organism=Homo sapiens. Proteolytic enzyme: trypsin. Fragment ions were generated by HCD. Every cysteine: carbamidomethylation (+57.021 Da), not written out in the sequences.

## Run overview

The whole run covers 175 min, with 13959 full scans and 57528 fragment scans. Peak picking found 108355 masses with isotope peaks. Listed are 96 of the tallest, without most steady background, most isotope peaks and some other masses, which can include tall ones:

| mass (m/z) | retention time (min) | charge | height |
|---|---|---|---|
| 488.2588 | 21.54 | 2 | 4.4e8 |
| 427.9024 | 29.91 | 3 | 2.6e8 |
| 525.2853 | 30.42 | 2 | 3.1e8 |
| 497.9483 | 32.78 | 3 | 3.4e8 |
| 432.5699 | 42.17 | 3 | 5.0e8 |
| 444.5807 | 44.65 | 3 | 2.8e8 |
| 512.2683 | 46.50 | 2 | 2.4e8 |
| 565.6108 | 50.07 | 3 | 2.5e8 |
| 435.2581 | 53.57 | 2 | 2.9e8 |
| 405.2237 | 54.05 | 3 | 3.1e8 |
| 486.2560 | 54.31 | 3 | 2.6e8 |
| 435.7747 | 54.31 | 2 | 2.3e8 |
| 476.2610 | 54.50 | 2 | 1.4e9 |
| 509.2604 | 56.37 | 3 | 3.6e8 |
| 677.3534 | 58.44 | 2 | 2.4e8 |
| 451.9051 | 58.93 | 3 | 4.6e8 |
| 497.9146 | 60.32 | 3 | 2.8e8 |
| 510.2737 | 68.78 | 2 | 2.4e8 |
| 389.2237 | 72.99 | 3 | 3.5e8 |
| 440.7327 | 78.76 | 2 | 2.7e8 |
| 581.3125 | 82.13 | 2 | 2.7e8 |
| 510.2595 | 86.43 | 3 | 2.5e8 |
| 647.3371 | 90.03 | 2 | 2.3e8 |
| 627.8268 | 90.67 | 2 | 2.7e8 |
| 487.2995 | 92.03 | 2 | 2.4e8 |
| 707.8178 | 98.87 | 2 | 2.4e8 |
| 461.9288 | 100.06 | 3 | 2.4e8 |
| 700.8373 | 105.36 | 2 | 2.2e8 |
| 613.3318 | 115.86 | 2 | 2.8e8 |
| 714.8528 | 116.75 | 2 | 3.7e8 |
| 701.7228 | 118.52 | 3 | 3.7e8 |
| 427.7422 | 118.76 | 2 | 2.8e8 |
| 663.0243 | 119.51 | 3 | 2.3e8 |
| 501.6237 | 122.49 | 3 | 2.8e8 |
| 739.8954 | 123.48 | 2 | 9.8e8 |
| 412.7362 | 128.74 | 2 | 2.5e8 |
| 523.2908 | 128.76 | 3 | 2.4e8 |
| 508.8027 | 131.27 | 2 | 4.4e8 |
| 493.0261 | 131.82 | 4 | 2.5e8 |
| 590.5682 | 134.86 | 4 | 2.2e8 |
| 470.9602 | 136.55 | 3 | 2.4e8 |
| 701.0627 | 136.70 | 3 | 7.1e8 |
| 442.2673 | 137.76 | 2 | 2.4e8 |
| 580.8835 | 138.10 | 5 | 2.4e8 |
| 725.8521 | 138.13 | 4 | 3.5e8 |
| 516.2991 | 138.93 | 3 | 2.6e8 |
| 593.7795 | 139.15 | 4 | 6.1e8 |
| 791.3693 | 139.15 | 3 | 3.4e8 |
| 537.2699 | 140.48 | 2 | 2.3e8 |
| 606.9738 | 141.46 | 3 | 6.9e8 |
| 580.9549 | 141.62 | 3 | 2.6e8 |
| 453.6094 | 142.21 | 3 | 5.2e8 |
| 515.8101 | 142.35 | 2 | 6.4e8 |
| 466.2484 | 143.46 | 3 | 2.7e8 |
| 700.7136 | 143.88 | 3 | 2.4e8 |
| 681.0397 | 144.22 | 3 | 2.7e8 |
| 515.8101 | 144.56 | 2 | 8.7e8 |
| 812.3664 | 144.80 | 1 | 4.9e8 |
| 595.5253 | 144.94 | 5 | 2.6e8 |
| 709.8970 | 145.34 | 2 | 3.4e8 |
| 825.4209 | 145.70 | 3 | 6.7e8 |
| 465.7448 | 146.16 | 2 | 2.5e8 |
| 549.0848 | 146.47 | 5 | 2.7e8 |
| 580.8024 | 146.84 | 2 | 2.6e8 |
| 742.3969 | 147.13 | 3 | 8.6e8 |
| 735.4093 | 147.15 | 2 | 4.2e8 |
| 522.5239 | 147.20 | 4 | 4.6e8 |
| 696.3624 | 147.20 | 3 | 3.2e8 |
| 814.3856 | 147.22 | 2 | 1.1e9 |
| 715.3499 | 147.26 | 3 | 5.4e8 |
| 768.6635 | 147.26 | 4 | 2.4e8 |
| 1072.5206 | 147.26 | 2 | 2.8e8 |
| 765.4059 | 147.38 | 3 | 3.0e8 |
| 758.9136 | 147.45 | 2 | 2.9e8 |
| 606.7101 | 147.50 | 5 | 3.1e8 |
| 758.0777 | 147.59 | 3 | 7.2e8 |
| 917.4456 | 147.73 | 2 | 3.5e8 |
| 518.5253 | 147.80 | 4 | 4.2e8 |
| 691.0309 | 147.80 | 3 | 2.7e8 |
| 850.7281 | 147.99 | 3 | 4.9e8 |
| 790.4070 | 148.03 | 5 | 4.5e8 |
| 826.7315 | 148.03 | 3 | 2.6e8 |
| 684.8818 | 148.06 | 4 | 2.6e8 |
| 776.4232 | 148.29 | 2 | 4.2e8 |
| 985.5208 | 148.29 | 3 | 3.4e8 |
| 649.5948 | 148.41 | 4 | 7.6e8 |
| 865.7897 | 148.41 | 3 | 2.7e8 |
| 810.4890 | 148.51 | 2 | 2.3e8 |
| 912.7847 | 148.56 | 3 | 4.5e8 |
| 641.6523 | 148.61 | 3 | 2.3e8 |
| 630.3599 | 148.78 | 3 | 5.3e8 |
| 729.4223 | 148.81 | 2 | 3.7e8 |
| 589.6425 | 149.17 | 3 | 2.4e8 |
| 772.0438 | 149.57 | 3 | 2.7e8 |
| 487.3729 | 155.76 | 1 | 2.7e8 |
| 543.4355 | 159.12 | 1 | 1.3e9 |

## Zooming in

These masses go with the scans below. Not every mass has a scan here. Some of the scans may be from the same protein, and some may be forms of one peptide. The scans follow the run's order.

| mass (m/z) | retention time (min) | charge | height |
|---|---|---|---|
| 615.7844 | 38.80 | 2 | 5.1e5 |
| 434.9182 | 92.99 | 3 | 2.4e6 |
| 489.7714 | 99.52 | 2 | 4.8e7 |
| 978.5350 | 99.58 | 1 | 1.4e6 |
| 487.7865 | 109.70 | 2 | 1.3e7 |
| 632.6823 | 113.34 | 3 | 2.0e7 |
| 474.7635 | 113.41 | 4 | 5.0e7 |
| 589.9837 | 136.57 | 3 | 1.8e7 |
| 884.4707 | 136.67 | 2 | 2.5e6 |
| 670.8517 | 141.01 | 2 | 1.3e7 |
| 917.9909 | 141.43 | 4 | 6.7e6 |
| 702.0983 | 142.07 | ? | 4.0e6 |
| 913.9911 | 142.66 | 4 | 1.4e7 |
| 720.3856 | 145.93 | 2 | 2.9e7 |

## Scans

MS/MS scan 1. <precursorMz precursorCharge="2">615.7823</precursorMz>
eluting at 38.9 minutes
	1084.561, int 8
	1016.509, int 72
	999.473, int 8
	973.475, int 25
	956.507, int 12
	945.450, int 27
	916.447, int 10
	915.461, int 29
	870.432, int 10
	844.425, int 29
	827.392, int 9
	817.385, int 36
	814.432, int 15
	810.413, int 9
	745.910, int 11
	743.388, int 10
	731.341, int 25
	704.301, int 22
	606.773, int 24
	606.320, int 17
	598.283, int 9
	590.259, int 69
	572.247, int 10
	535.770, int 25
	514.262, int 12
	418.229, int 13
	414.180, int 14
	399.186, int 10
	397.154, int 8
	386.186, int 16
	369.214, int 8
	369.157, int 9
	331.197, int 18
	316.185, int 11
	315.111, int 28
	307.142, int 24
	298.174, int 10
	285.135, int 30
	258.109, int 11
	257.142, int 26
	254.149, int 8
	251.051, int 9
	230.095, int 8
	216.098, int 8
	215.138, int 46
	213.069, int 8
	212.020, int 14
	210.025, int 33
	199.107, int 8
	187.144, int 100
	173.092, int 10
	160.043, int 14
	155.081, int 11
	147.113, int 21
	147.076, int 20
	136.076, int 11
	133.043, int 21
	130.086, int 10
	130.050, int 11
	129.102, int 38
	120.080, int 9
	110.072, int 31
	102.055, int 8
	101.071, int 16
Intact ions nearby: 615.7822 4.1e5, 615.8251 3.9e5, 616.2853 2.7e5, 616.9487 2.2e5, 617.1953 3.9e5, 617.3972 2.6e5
Call: CPGVINPGECK
Estimated confidence: 0.99
What each peak is: y1 (147.113); y2 (307.142); y5 (590.259); y6 (704.301); y7 (817.385); y8 (916.447); y9 (973.475); y10^2+ (535.770); b3 (315.111); b4 (414.180); y1-H2O (129.102); y1-NH3 (130.086); y5-H2O (572.247); a1 (133.043); a2 (230.095); a4 (386.186); precursor-H2O^2+ (606.773); int. PGV (254.149); imm E (102.055)

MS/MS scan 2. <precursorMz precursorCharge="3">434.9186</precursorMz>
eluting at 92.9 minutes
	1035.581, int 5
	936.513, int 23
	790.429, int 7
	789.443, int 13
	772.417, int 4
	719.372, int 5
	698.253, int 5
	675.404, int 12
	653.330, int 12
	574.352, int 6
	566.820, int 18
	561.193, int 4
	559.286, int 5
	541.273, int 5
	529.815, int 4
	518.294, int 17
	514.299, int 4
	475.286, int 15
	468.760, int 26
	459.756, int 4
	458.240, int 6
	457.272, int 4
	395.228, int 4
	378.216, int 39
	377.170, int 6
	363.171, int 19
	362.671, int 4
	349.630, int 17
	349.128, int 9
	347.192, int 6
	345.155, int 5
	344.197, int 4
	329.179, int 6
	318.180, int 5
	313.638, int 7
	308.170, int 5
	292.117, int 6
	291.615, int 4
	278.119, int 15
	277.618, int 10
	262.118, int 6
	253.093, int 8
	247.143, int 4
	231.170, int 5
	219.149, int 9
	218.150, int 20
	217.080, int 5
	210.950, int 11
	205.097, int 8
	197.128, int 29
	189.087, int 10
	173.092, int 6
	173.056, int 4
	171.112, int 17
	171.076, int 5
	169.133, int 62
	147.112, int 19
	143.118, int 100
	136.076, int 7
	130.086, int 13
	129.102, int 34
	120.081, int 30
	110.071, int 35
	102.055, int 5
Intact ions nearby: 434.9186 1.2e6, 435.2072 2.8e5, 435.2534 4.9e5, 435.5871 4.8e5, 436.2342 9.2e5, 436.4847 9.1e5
Call: GLPVFNTVKEAK
Estimated confidence: 0.99
What each peak is: y1 (147.112); y2 (218.150); y3 (347.192); y4 (475.286); y5 (574.352); y6 (675.404); y7 (789.443); y7^2+ (395.228); y8 (936.513); y8^2+ (468.760); y9 (1035.581); y9^2+ (518.294); y10^2+ (566.820); y10^3+ (378.216); b2 (171.112); b5 (514.299); y1-H2O (129.102); y1-NH3 (130.086); y3-H2O (329.179); y4-H2O (457.272); y7-NH3 (772.417); y8-H2O^2+ (459.756); a2 (143.118); int. PV-CO (169.133); int. PV (197.128); int. VF-CO (219.149); int. VF (247.143); int. FN (262.118); int. PVF (344.197); int. PVFN (458.240); int. PVFNT (559.286); imm E (102.055); imm F (120.081)

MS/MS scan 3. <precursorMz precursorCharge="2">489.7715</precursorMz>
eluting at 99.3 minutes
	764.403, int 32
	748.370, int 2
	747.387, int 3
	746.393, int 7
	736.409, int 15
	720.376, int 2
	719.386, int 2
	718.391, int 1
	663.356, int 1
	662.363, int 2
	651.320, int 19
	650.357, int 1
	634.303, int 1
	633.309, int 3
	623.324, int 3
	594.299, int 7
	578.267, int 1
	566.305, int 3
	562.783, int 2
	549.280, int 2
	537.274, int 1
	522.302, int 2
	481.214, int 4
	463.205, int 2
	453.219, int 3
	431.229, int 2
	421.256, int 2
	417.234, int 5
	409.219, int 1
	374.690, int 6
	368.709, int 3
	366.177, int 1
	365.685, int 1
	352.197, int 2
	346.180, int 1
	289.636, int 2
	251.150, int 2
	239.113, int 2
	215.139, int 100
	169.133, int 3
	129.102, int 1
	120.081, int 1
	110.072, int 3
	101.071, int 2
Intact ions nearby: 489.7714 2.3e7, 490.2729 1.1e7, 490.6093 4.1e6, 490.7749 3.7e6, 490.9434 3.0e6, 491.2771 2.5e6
Call: GGQTHLGLPV
Estimated confidence: 0.99
What each peak is: y2 (215.139); b5 (481.214); b6 (594.299); b7 (651.320); b8 (764.403); b9^2+ (431.229); b5-H2O (463.205); b7-H2O (633.309); b8-H2O (746.393); a5 (453.219); a6 (566.305); a7 (623.324); a8 (736.409); int. TH (239.113); int. HL (251.150); int. THL (352.197); int. THLG (409.219); int. HLGL (421.256); imm Q (101.071); imm H (110.072)

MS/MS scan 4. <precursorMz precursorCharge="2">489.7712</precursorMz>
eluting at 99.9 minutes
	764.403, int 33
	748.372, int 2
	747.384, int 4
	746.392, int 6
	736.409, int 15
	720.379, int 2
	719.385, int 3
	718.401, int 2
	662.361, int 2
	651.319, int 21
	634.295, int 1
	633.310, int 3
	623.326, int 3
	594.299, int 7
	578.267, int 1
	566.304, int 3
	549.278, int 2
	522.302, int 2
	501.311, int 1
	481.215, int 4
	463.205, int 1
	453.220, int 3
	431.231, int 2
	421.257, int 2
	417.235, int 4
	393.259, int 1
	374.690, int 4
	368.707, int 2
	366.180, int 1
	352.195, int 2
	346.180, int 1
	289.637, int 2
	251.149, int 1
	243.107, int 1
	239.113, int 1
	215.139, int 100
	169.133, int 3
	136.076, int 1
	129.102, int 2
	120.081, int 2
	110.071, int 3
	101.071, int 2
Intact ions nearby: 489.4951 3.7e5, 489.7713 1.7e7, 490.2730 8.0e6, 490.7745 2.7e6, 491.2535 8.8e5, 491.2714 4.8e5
Same precursor as scan 3. Shared peaks include that scan's b5, b6, b7, b8, b9^2+ and y2.
Call: GGQTHLGLPV
Estimated confidence: 0.99
What each peak is: y2 (215.139); b3 (243.107); b5 (481.215); b6 (594.299); b7 (651.319); b8 (764.403); b9^2+ (431.231); b5-H2O (463.205); b7-H2O (633.310); b7-NH3 (634.295); b8-H2O (746.392); b8-NH3 (747.384); a5 (453.220); a6 (566.304); a7 (623.326); a8 (736.409); int. TH (239.113); int. HL (251.149); int. THL (352.195); int. HLGL (421.257); imm Q (101.071); imm H (110.071)

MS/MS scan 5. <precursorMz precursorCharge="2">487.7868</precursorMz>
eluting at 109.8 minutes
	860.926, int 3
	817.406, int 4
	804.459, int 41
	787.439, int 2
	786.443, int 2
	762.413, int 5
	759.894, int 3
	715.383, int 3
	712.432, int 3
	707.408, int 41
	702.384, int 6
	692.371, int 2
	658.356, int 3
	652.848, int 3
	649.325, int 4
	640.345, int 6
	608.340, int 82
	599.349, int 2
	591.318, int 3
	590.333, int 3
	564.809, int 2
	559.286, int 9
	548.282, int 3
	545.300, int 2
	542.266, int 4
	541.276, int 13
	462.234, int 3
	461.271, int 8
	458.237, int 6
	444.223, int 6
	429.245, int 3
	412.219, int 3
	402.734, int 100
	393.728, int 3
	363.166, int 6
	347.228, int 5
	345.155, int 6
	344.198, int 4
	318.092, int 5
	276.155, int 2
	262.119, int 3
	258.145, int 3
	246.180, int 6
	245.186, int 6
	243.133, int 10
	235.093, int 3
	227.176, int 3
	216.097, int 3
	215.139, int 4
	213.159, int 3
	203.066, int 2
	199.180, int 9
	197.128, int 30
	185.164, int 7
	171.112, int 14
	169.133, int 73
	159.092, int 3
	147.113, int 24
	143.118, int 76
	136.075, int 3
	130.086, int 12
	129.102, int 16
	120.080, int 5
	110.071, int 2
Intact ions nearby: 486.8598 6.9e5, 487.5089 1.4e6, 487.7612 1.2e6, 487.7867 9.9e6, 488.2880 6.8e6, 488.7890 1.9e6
Compared with scan 2, the neutral mass is about 328.17 Da lighter. Recurring here: that scan's b2 and y1. Moved by the same mass: scan 2's y5 to 246.180 (y2 here), y6 to 347.228 (y3 here), y7 to 461.271 (y4 here), y8 to 608.340 (y5 here), y9 to 707.408 (y6 here).
Call: GLPVFNTVK
Estimated confidence: 0.99
What each peak is: y1 (147.113); y2 (246.180); y3 (347.228); y4 (461.271); y5 (608.340); y6 (707.408); y7 (804.459); y7^2+ (402.734); b2 (171.112); y1-H2O (129.102); y1-NH3 (130.086); y5-H2O (590.333); y5-NH3 (591.318); y7-H2O (786.443); y7-NH3 (787.439); y7-H2O^2+ (393.728); a2 (143.118); int. PV-CO (169.133); int. PV (197.128); int. NT (216.097); int. FN (262.119); int. PVF (344.198); int. FNT-H2O (345.155); int. FNT (363.166); int. PVFN (458.237); int. VFNT (462.234); int. PVFNT (559.286); int. PVFNTV (658.356); imm F (120.080)

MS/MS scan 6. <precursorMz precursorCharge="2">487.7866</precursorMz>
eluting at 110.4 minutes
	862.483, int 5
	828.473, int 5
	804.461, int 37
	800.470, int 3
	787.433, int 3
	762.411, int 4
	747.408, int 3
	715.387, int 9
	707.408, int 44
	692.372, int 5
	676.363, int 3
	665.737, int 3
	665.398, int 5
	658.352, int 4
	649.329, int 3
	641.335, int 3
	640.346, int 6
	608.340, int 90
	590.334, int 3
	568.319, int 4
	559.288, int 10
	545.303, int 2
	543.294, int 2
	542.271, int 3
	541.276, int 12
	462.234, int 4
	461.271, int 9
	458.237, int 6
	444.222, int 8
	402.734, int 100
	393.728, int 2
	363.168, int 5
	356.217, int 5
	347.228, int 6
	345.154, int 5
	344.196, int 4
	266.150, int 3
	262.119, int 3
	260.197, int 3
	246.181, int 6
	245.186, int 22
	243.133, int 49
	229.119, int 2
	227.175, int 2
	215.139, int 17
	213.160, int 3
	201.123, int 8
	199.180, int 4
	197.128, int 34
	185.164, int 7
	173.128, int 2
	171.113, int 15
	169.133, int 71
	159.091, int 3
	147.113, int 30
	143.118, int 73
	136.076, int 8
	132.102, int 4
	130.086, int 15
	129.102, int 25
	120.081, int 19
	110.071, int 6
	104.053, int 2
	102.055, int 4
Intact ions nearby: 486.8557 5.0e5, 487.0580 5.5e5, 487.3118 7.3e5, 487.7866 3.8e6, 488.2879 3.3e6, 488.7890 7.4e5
The same precursor as scan 5. Shared peaks include that scan's y1, y2, y3, y4, y5, y6, y7 and y7^2+.
Call: GLPVFNTVK
Estimated confidence: 0.99
What each peak is: y1 (147.113); y2 (246.181); y3 (347.228); y4 (461.271); y5 (608.340); y6 (707.408); y7 (804.461); y7^2+ (402.734); b2 (171.113); y1-H2O (129.102); y1-NH3 (130.086); y5-H2O (590.334); y7-NH3 (787.433); y7-H2O^2+ (393.728); a2 (143.118); int. PV-CO (169.133); int. TV-CO (173.128); int. PV (197.128); int. TV (201.123); int. FN (262.119); int. PVF (344.196); int. FNT-H2O (345.154); int. FNT (363.168); int. PVFN (458.237); int. VFNT (462.234); int. PVFNT (559.288); int. PVFNTV (658.352); imm F (120.081)

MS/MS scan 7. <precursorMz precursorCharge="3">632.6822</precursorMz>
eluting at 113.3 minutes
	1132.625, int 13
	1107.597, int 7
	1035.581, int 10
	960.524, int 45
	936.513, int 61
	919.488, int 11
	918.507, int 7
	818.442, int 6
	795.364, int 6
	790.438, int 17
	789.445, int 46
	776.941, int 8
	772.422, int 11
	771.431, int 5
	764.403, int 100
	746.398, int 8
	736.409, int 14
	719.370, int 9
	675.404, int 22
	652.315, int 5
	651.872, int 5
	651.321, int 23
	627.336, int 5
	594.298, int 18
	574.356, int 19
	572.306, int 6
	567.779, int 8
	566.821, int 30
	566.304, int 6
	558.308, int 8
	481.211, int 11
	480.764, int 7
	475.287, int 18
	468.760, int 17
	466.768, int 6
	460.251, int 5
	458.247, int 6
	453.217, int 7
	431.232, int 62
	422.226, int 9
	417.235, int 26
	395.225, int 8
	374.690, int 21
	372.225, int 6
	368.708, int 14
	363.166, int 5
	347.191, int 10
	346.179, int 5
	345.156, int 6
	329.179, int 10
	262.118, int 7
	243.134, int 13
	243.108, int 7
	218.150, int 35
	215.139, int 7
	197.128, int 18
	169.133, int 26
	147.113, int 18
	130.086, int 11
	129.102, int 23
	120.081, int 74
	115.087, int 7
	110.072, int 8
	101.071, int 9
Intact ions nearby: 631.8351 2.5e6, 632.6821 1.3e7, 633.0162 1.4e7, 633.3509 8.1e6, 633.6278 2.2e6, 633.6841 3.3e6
Relative to scan 2, the neutral mass is about 593.29 Da heavier. Recurring here: scan 2's y5, y6, y7, y7^2+, y8, y8^2+, y9 and y10^2+. Shifted by that mass: that scan's b2 to 764.403 (b8 here), b5 to 1107.597 (b11 here).
Call: GGQTHLGLPVFNTVKEAK
Estimated confidence: 0.99
What each peak is: y1 (147.113); y2 (218.150); y3 (347.191); y4 (475.287); y5 (574.356); y6 (675.404); y7 (789.445); y7^2+ (395.225); y8 (936.513); y8^2+ (468.760); y9 (1035.581); y10 (1132.625); y10^2+ (566.821); y12^2+ (651.872); y14^2+ (776.941); b3 (243.108); b5 (481.211); b6 (594.298); b7 (651.321); b8 (764.403); b9^2+ (431.232); b10 (960.524); b10^2+ (480.764); b11 (1107.597); y1-H2O (129.102); y1-NH3 (130.086); y3-H2O (329.179); y7-H2O (771.431); y7-NH3 (772.422); y8-H2O (918.507); y8-NH3 (919.488); y8-NH3^2+ (460.251); y10-NH3^2+ (558.308); b8-H2O (746.398); b9-H2O^2+ (422.226); a5 (453.217); a6 (566.304); a8 (736.409); int. PV-CO (169.133); int. PV (197.128); int. FN (262.118); int. FNT-H2O (345.156); int. FNT (363.166); imm Q (101.071); imm H (110.072); imm F (120.081)

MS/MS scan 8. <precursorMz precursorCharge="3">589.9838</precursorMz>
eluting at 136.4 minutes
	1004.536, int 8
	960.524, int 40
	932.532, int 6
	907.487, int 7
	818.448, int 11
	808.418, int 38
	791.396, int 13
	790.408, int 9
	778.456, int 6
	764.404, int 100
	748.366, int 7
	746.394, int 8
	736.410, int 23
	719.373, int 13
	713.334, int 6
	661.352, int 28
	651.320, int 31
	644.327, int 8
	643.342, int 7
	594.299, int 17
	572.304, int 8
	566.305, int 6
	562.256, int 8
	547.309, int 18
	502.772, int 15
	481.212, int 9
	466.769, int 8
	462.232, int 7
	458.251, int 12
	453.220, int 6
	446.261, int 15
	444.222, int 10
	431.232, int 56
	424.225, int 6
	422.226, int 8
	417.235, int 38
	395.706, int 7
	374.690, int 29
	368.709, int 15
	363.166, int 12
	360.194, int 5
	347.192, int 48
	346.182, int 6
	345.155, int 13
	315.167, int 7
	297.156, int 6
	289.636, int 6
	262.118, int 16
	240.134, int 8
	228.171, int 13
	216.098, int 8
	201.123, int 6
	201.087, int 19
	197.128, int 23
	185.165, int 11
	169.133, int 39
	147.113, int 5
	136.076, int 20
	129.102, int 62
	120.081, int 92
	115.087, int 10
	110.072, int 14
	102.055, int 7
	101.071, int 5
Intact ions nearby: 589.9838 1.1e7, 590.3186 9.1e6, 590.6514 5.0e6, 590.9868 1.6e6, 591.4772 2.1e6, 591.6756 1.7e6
Relative to scan 7, the neutral mass is about 128.10 Da lighter. Shared peaks include that scan's b5, b6, b7, b8, b9^2+ and b10. Moved by the same mass: scan 7's y4 to 347.192 (y3 here), y5 to 446.261 (y4 here), y6 to 547.309 (y5 here), y7 to 661.352 (y6 here), y8 to 808.418 (y7 here).
Call: GGQTHLGLPVFNTVKEA
Estimated confidence: 0.99
What each peak is: y3 (347.192); y4 (446.261); y5 (547.309); y6 (661.352); y7 (808.418); y8 (907.487); y9 (1004.536); y9^2+ (502.772); b5 (481.212); b6 (594.299); b7 (651.320); b8 (764.404); b9^2+ (431.232); b10 (960.524); y2-H2O (201.087); y6-H2O (643.342); y6-NH3 (644.327); y7-H2O (790.408); y7-NH3 (791.396); y7-H2O^2+ (395.706); y15-H2O^2+ (818.448); b8-H2O (746.394); b9-H2O^2+ (422.226); a5 (453.220); a6 (566.305); a8 (736.410); a10 (932.532); int. PV-CO (169.133); int. PV (197.128); int. TV (201.123); int. NT (216.098); int. VK (228.171); int. FN (262.118); int. NTV-H2O (297.156); int. NTV (315.167); int. FNT-H2O (345.155); int. FNT (363.166); int. VFNT (462.232); imm Q (101.071); imm E (102.055); imm H (110.072); imm F (120.081)

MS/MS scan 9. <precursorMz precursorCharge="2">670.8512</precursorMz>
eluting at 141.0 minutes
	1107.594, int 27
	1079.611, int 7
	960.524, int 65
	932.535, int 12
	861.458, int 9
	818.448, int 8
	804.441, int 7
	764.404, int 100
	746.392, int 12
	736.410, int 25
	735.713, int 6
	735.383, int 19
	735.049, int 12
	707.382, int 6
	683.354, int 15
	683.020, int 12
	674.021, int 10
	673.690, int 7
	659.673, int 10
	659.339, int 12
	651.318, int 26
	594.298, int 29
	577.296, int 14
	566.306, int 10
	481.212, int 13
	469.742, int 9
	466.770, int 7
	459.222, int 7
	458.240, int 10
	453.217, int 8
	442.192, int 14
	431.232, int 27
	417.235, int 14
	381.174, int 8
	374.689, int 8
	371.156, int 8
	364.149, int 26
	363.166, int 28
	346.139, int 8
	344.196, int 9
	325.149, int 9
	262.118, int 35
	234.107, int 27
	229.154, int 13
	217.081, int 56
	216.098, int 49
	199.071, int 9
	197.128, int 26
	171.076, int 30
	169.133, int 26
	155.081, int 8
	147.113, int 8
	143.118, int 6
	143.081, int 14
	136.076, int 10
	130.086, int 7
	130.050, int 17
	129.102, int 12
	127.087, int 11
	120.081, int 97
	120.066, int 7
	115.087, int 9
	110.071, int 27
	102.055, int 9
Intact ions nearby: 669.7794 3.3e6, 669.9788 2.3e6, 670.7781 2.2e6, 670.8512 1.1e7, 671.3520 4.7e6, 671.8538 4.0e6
Relative to scan 3, this peptide measures about 362.16 Da heavier. The peaks in common include that scan's b5, b6, b7, b8 and b9^2+. Shifted by that mass: that scan's y2 to 577.296 (y5 here).
Call: GGQTHLGLPVFNT
Estimated confidence: 0.99
What each peak is: y1 (120.066); y2 (234.107); y3 (381.174); y5 (577.296); b5 (481.212); b6 (594.298); b7 (651.318); b8 (764.404); b9 (861.458); b9^2+ (431.232); b10 (960.524); b11 (1107.594); y1-H2O (102.055); y2-H2O (216.098); y2-NH3 (217.081); y3-H2O (363.166); y3-NH3 (364.149); b8-H2O (746.392); a5 (453.217); a6 (566.306); a8 (736.410); a10 (932.535); int. PV-CO (169.133); int. PV (197.128); int. FN (262.118); int. PVF (344.196); int. PVFN (458.240); imm H (110.071); imm F (120.081)

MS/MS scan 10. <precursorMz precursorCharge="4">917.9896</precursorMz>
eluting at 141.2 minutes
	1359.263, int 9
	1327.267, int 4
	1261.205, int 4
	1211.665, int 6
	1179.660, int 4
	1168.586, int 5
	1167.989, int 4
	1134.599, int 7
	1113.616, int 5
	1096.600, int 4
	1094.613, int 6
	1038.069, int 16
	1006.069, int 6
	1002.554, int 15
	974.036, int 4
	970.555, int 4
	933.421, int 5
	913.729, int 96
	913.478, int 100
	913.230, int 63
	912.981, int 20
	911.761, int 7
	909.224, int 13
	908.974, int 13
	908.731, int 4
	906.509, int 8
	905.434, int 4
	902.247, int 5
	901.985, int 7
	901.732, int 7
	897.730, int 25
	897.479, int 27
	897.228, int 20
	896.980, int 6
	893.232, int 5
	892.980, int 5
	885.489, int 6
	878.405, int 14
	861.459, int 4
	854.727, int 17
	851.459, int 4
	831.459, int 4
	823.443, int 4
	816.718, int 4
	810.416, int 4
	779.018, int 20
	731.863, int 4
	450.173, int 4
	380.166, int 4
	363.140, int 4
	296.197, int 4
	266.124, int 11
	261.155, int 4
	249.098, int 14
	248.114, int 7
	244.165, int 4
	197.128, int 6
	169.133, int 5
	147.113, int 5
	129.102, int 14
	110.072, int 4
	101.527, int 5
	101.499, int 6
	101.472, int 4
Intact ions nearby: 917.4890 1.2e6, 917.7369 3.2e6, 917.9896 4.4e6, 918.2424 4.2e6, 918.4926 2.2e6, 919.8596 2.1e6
Call: QHNSGPNSKPVVSFIAGLTAPP[+15.9949]GRRMGHAGAIIAGGK selected as M+2
Estimated confidence: 0.70
Alternatives: QHNSGPNSKPVVSFIAGLTAPPGRRM[+15.9949]GHAGAIIAGGK selected as M+2 - 0.15
The site of the modification is ambiguous.
What each peak is for the leading candidate: y1 (147.113); y3 (261.155); y17^2+ (831.459); y20^2+ (974.036); y21^2+ (1002.554); y22^2+ (1038.069); y23^2+ (1094.613); y25^2+ (1211.665); y26^2+ (1261.205); y28^2+ (1359.263); y28^3+ (906.509); y34^3+ (1096.600); y35^3+ (1134.599); b2 (266.124); b3 (380.166); b24^3+ (810.416); y1-H2O (129.102); b2-H2O (248.114); b2-NH3 (249.098); b3-NH3 (363.140); b4-NH3 (450.173); b9-NH3 (933.421); b14-NH3^2+ (731.863); b18-NH3^2+ (908.974); precursor-H2O^4+ (912.981); precursor-NH3^4+ (913.230); int. PVV (296.197); imm H (110.072); precursor-NH3^4+ isotope (913.478); precursor-NH3^4+ 2nd isotope (913.729)

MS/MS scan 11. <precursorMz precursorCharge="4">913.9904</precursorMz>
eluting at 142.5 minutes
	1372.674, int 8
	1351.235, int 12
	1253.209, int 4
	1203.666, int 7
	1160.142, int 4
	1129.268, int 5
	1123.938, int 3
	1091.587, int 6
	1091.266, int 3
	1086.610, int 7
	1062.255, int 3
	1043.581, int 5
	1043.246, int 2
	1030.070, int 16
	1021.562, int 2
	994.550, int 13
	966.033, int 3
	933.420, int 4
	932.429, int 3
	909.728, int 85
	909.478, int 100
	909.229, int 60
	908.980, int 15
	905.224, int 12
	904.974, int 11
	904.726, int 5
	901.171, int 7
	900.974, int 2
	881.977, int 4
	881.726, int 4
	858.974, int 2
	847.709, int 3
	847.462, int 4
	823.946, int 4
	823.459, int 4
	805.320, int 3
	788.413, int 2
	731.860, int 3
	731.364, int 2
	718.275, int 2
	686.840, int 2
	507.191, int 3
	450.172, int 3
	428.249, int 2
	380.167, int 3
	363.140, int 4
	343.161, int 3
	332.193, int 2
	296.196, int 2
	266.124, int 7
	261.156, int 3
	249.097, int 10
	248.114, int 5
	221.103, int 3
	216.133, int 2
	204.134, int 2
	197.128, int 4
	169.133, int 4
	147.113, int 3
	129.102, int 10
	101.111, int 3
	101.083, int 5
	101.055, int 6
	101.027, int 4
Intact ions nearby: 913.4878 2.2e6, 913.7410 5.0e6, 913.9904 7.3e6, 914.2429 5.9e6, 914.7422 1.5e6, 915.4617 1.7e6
Call: QHNSGPNSKPVVSFIAGLTAPPGRRMGHAGAIIAGGK selected as M+2
Estimated confidence: 0.95
What each peak is: y1 (147.113); y2 (204.134); y3 (261.156); y4 (332.193); y17^2+ (823.459); y18^2+ (858.974); y20^2+ (966.033); y21^2+ (994.550); y22^2+ (1030.070); y23^2+ (1086.610); y24^2+ (1160.142); y25^2+ (1203.666); y28^3+ (901.171); y32^3+ (1043.246); y33^3+ (1062.255); y34^3+ (1091.266); b2 (266.124); b3 (380.167); y1-H2O (129.102); y5-NH3 (428.249); y22-NH3^2+ (1021.562); b2-H2O (248.114); b2-NH3 (249.097); b3-NH3 (363.140); b4-NH3 (450.172); b5-NH3 (507.191); b8-NH3 (805.320); b9-H2O (932.429); b9-NH3 (933.420); b14-H2O^2+ (731.364); b14-NH3^2+ (731.860); precursor-H2O^4+ (908.980); precursor-NH3^4+ (909.229); int. PV-CO (169.133); int. PV (197.128); int. SK (216.133); int. PVV (296.196); precursor-NH3^4+ isotope (909.478); precursor-NH3^4+ 2nd isotope (909.728); y32^3+ isotope (1043.581)

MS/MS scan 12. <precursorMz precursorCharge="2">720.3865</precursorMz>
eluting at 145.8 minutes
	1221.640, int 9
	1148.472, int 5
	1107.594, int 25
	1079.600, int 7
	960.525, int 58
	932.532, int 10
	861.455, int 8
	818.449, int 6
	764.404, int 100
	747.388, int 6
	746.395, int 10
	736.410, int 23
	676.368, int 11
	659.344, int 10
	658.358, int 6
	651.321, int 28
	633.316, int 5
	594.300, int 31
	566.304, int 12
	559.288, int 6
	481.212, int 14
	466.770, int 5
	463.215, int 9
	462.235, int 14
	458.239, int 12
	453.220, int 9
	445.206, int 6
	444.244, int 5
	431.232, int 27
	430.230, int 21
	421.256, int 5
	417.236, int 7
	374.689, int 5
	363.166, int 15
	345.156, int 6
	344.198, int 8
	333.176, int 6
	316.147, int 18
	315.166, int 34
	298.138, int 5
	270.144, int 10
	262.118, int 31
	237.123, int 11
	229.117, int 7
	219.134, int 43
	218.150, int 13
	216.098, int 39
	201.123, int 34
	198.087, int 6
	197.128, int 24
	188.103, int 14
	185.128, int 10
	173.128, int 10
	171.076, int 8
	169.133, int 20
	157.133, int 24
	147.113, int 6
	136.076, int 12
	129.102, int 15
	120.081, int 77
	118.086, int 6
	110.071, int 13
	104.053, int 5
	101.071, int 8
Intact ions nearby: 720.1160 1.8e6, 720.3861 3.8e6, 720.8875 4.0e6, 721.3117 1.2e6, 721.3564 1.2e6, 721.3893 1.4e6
Compared with scan 9, this peptide measures about 99.07 Da heavier. The peaks in common include scan 9's b5, b6, b7, b8, b9, b9^2+, b10 and b11. Shifted by that mass: that scan's y1 to 219.134 (y2 here), y2 to 333.176 (y3 here), y5 to 676.368 (y6 here).
Call: GGQTHLGLPVFNTV
Estimated confidence: 0.99
What each peak is: y1 (118.086); y2 (219.134); y3 (333.176); y6 (676.368); b5 (481.212); b6 (594.300); b7 (651.321); b8 (764.404); b9 (861.455); b9^2+ (431.232); b10 (960.525); b11 (1107.594); b12 (1221.640); y2-H2O (201.123); y3-H2O (315.166); y3-NH3 (316.147); y4-H2O (462.235); y4-NH3 (463.215); y6-H2O (658.358); y6-NH3 (659.344); b7-H2O (633.316); b8-H2O (746.395); a5 (453.220); a6 (566.304); a8 (736.410); a10 (932.532); a11 (1079.600); int. PV-CO (169.133); int. NT-CO (188.103); int. PV (197.128); int. NT-H2O (198.087); int. NT (216.098); int. FN (262.118); int. PVF (344.198); int. FNT-H2O (345.156); int. FNT (363.166); int. HLGL (421.256); int. PVFN (458.239); int. PVFNT (559.288); imm Q (101.071); imm H (110.071); imm F (120.081)

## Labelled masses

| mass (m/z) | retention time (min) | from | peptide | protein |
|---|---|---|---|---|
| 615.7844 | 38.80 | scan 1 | CPGVINPGECK | SUCLG1 |
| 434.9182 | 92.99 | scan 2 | GLPVFNTVKEAK | SUCLG1 |
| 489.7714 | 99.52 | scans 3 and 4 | GGQTHLGLPV | SUCLG1 |
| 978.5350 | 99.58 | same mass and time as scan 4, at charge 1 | GGQTHLGLPV | SUCLG1 |
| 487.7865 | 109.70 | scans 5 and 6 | GLPVFNTVK | SUCLG1 |
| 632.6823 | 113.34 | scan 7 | GGQTHLGLPVFNTVKEAK | SUCLG1 |
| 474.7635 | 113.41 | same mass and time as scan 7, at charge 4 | GGQTHLGLPVFNTVKEAK | SUCLG1 |
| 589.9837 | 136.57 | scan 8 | GGQTHLGLPVFNTVKEA | SUCLG1 |
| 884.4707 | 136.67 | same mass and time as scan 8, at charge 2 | GGQTHLGLPVFNTVKEA | SUCLG1 |
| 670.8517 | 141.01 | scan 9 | GGQTHLGLPVFNT | SUCLG1 |
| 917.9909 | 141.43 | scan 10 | QHNSGPNSKPVVSFIAGLTAPP[+15.9949]GRRMGHAGAIIAGGK selected as M+2 (site uncertain) | SUCLG1 |
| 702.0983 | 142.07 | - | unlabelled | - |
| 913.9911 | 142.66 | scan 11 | QHNSGPNSKPVVSFIAGLTAPPGRRMGHAGAIIAGGK selected as M+2 | SUCLG1 |
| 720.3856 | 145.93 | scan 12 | GGQTHLGLPVFNTV | SUCLG1 |

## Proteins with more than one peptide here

- Scans 1, 2, 3, 4, 5, 6, 7, 8, 9, 10, 11 and 12: 9 peptides of Succinate--CoA ligase [ADP/GDP-forming] subunit alpha, mitochondrial (SUCLG1, P53597). These scans cover residues 91-108, 172-182 and 272-308 of its 346 residues.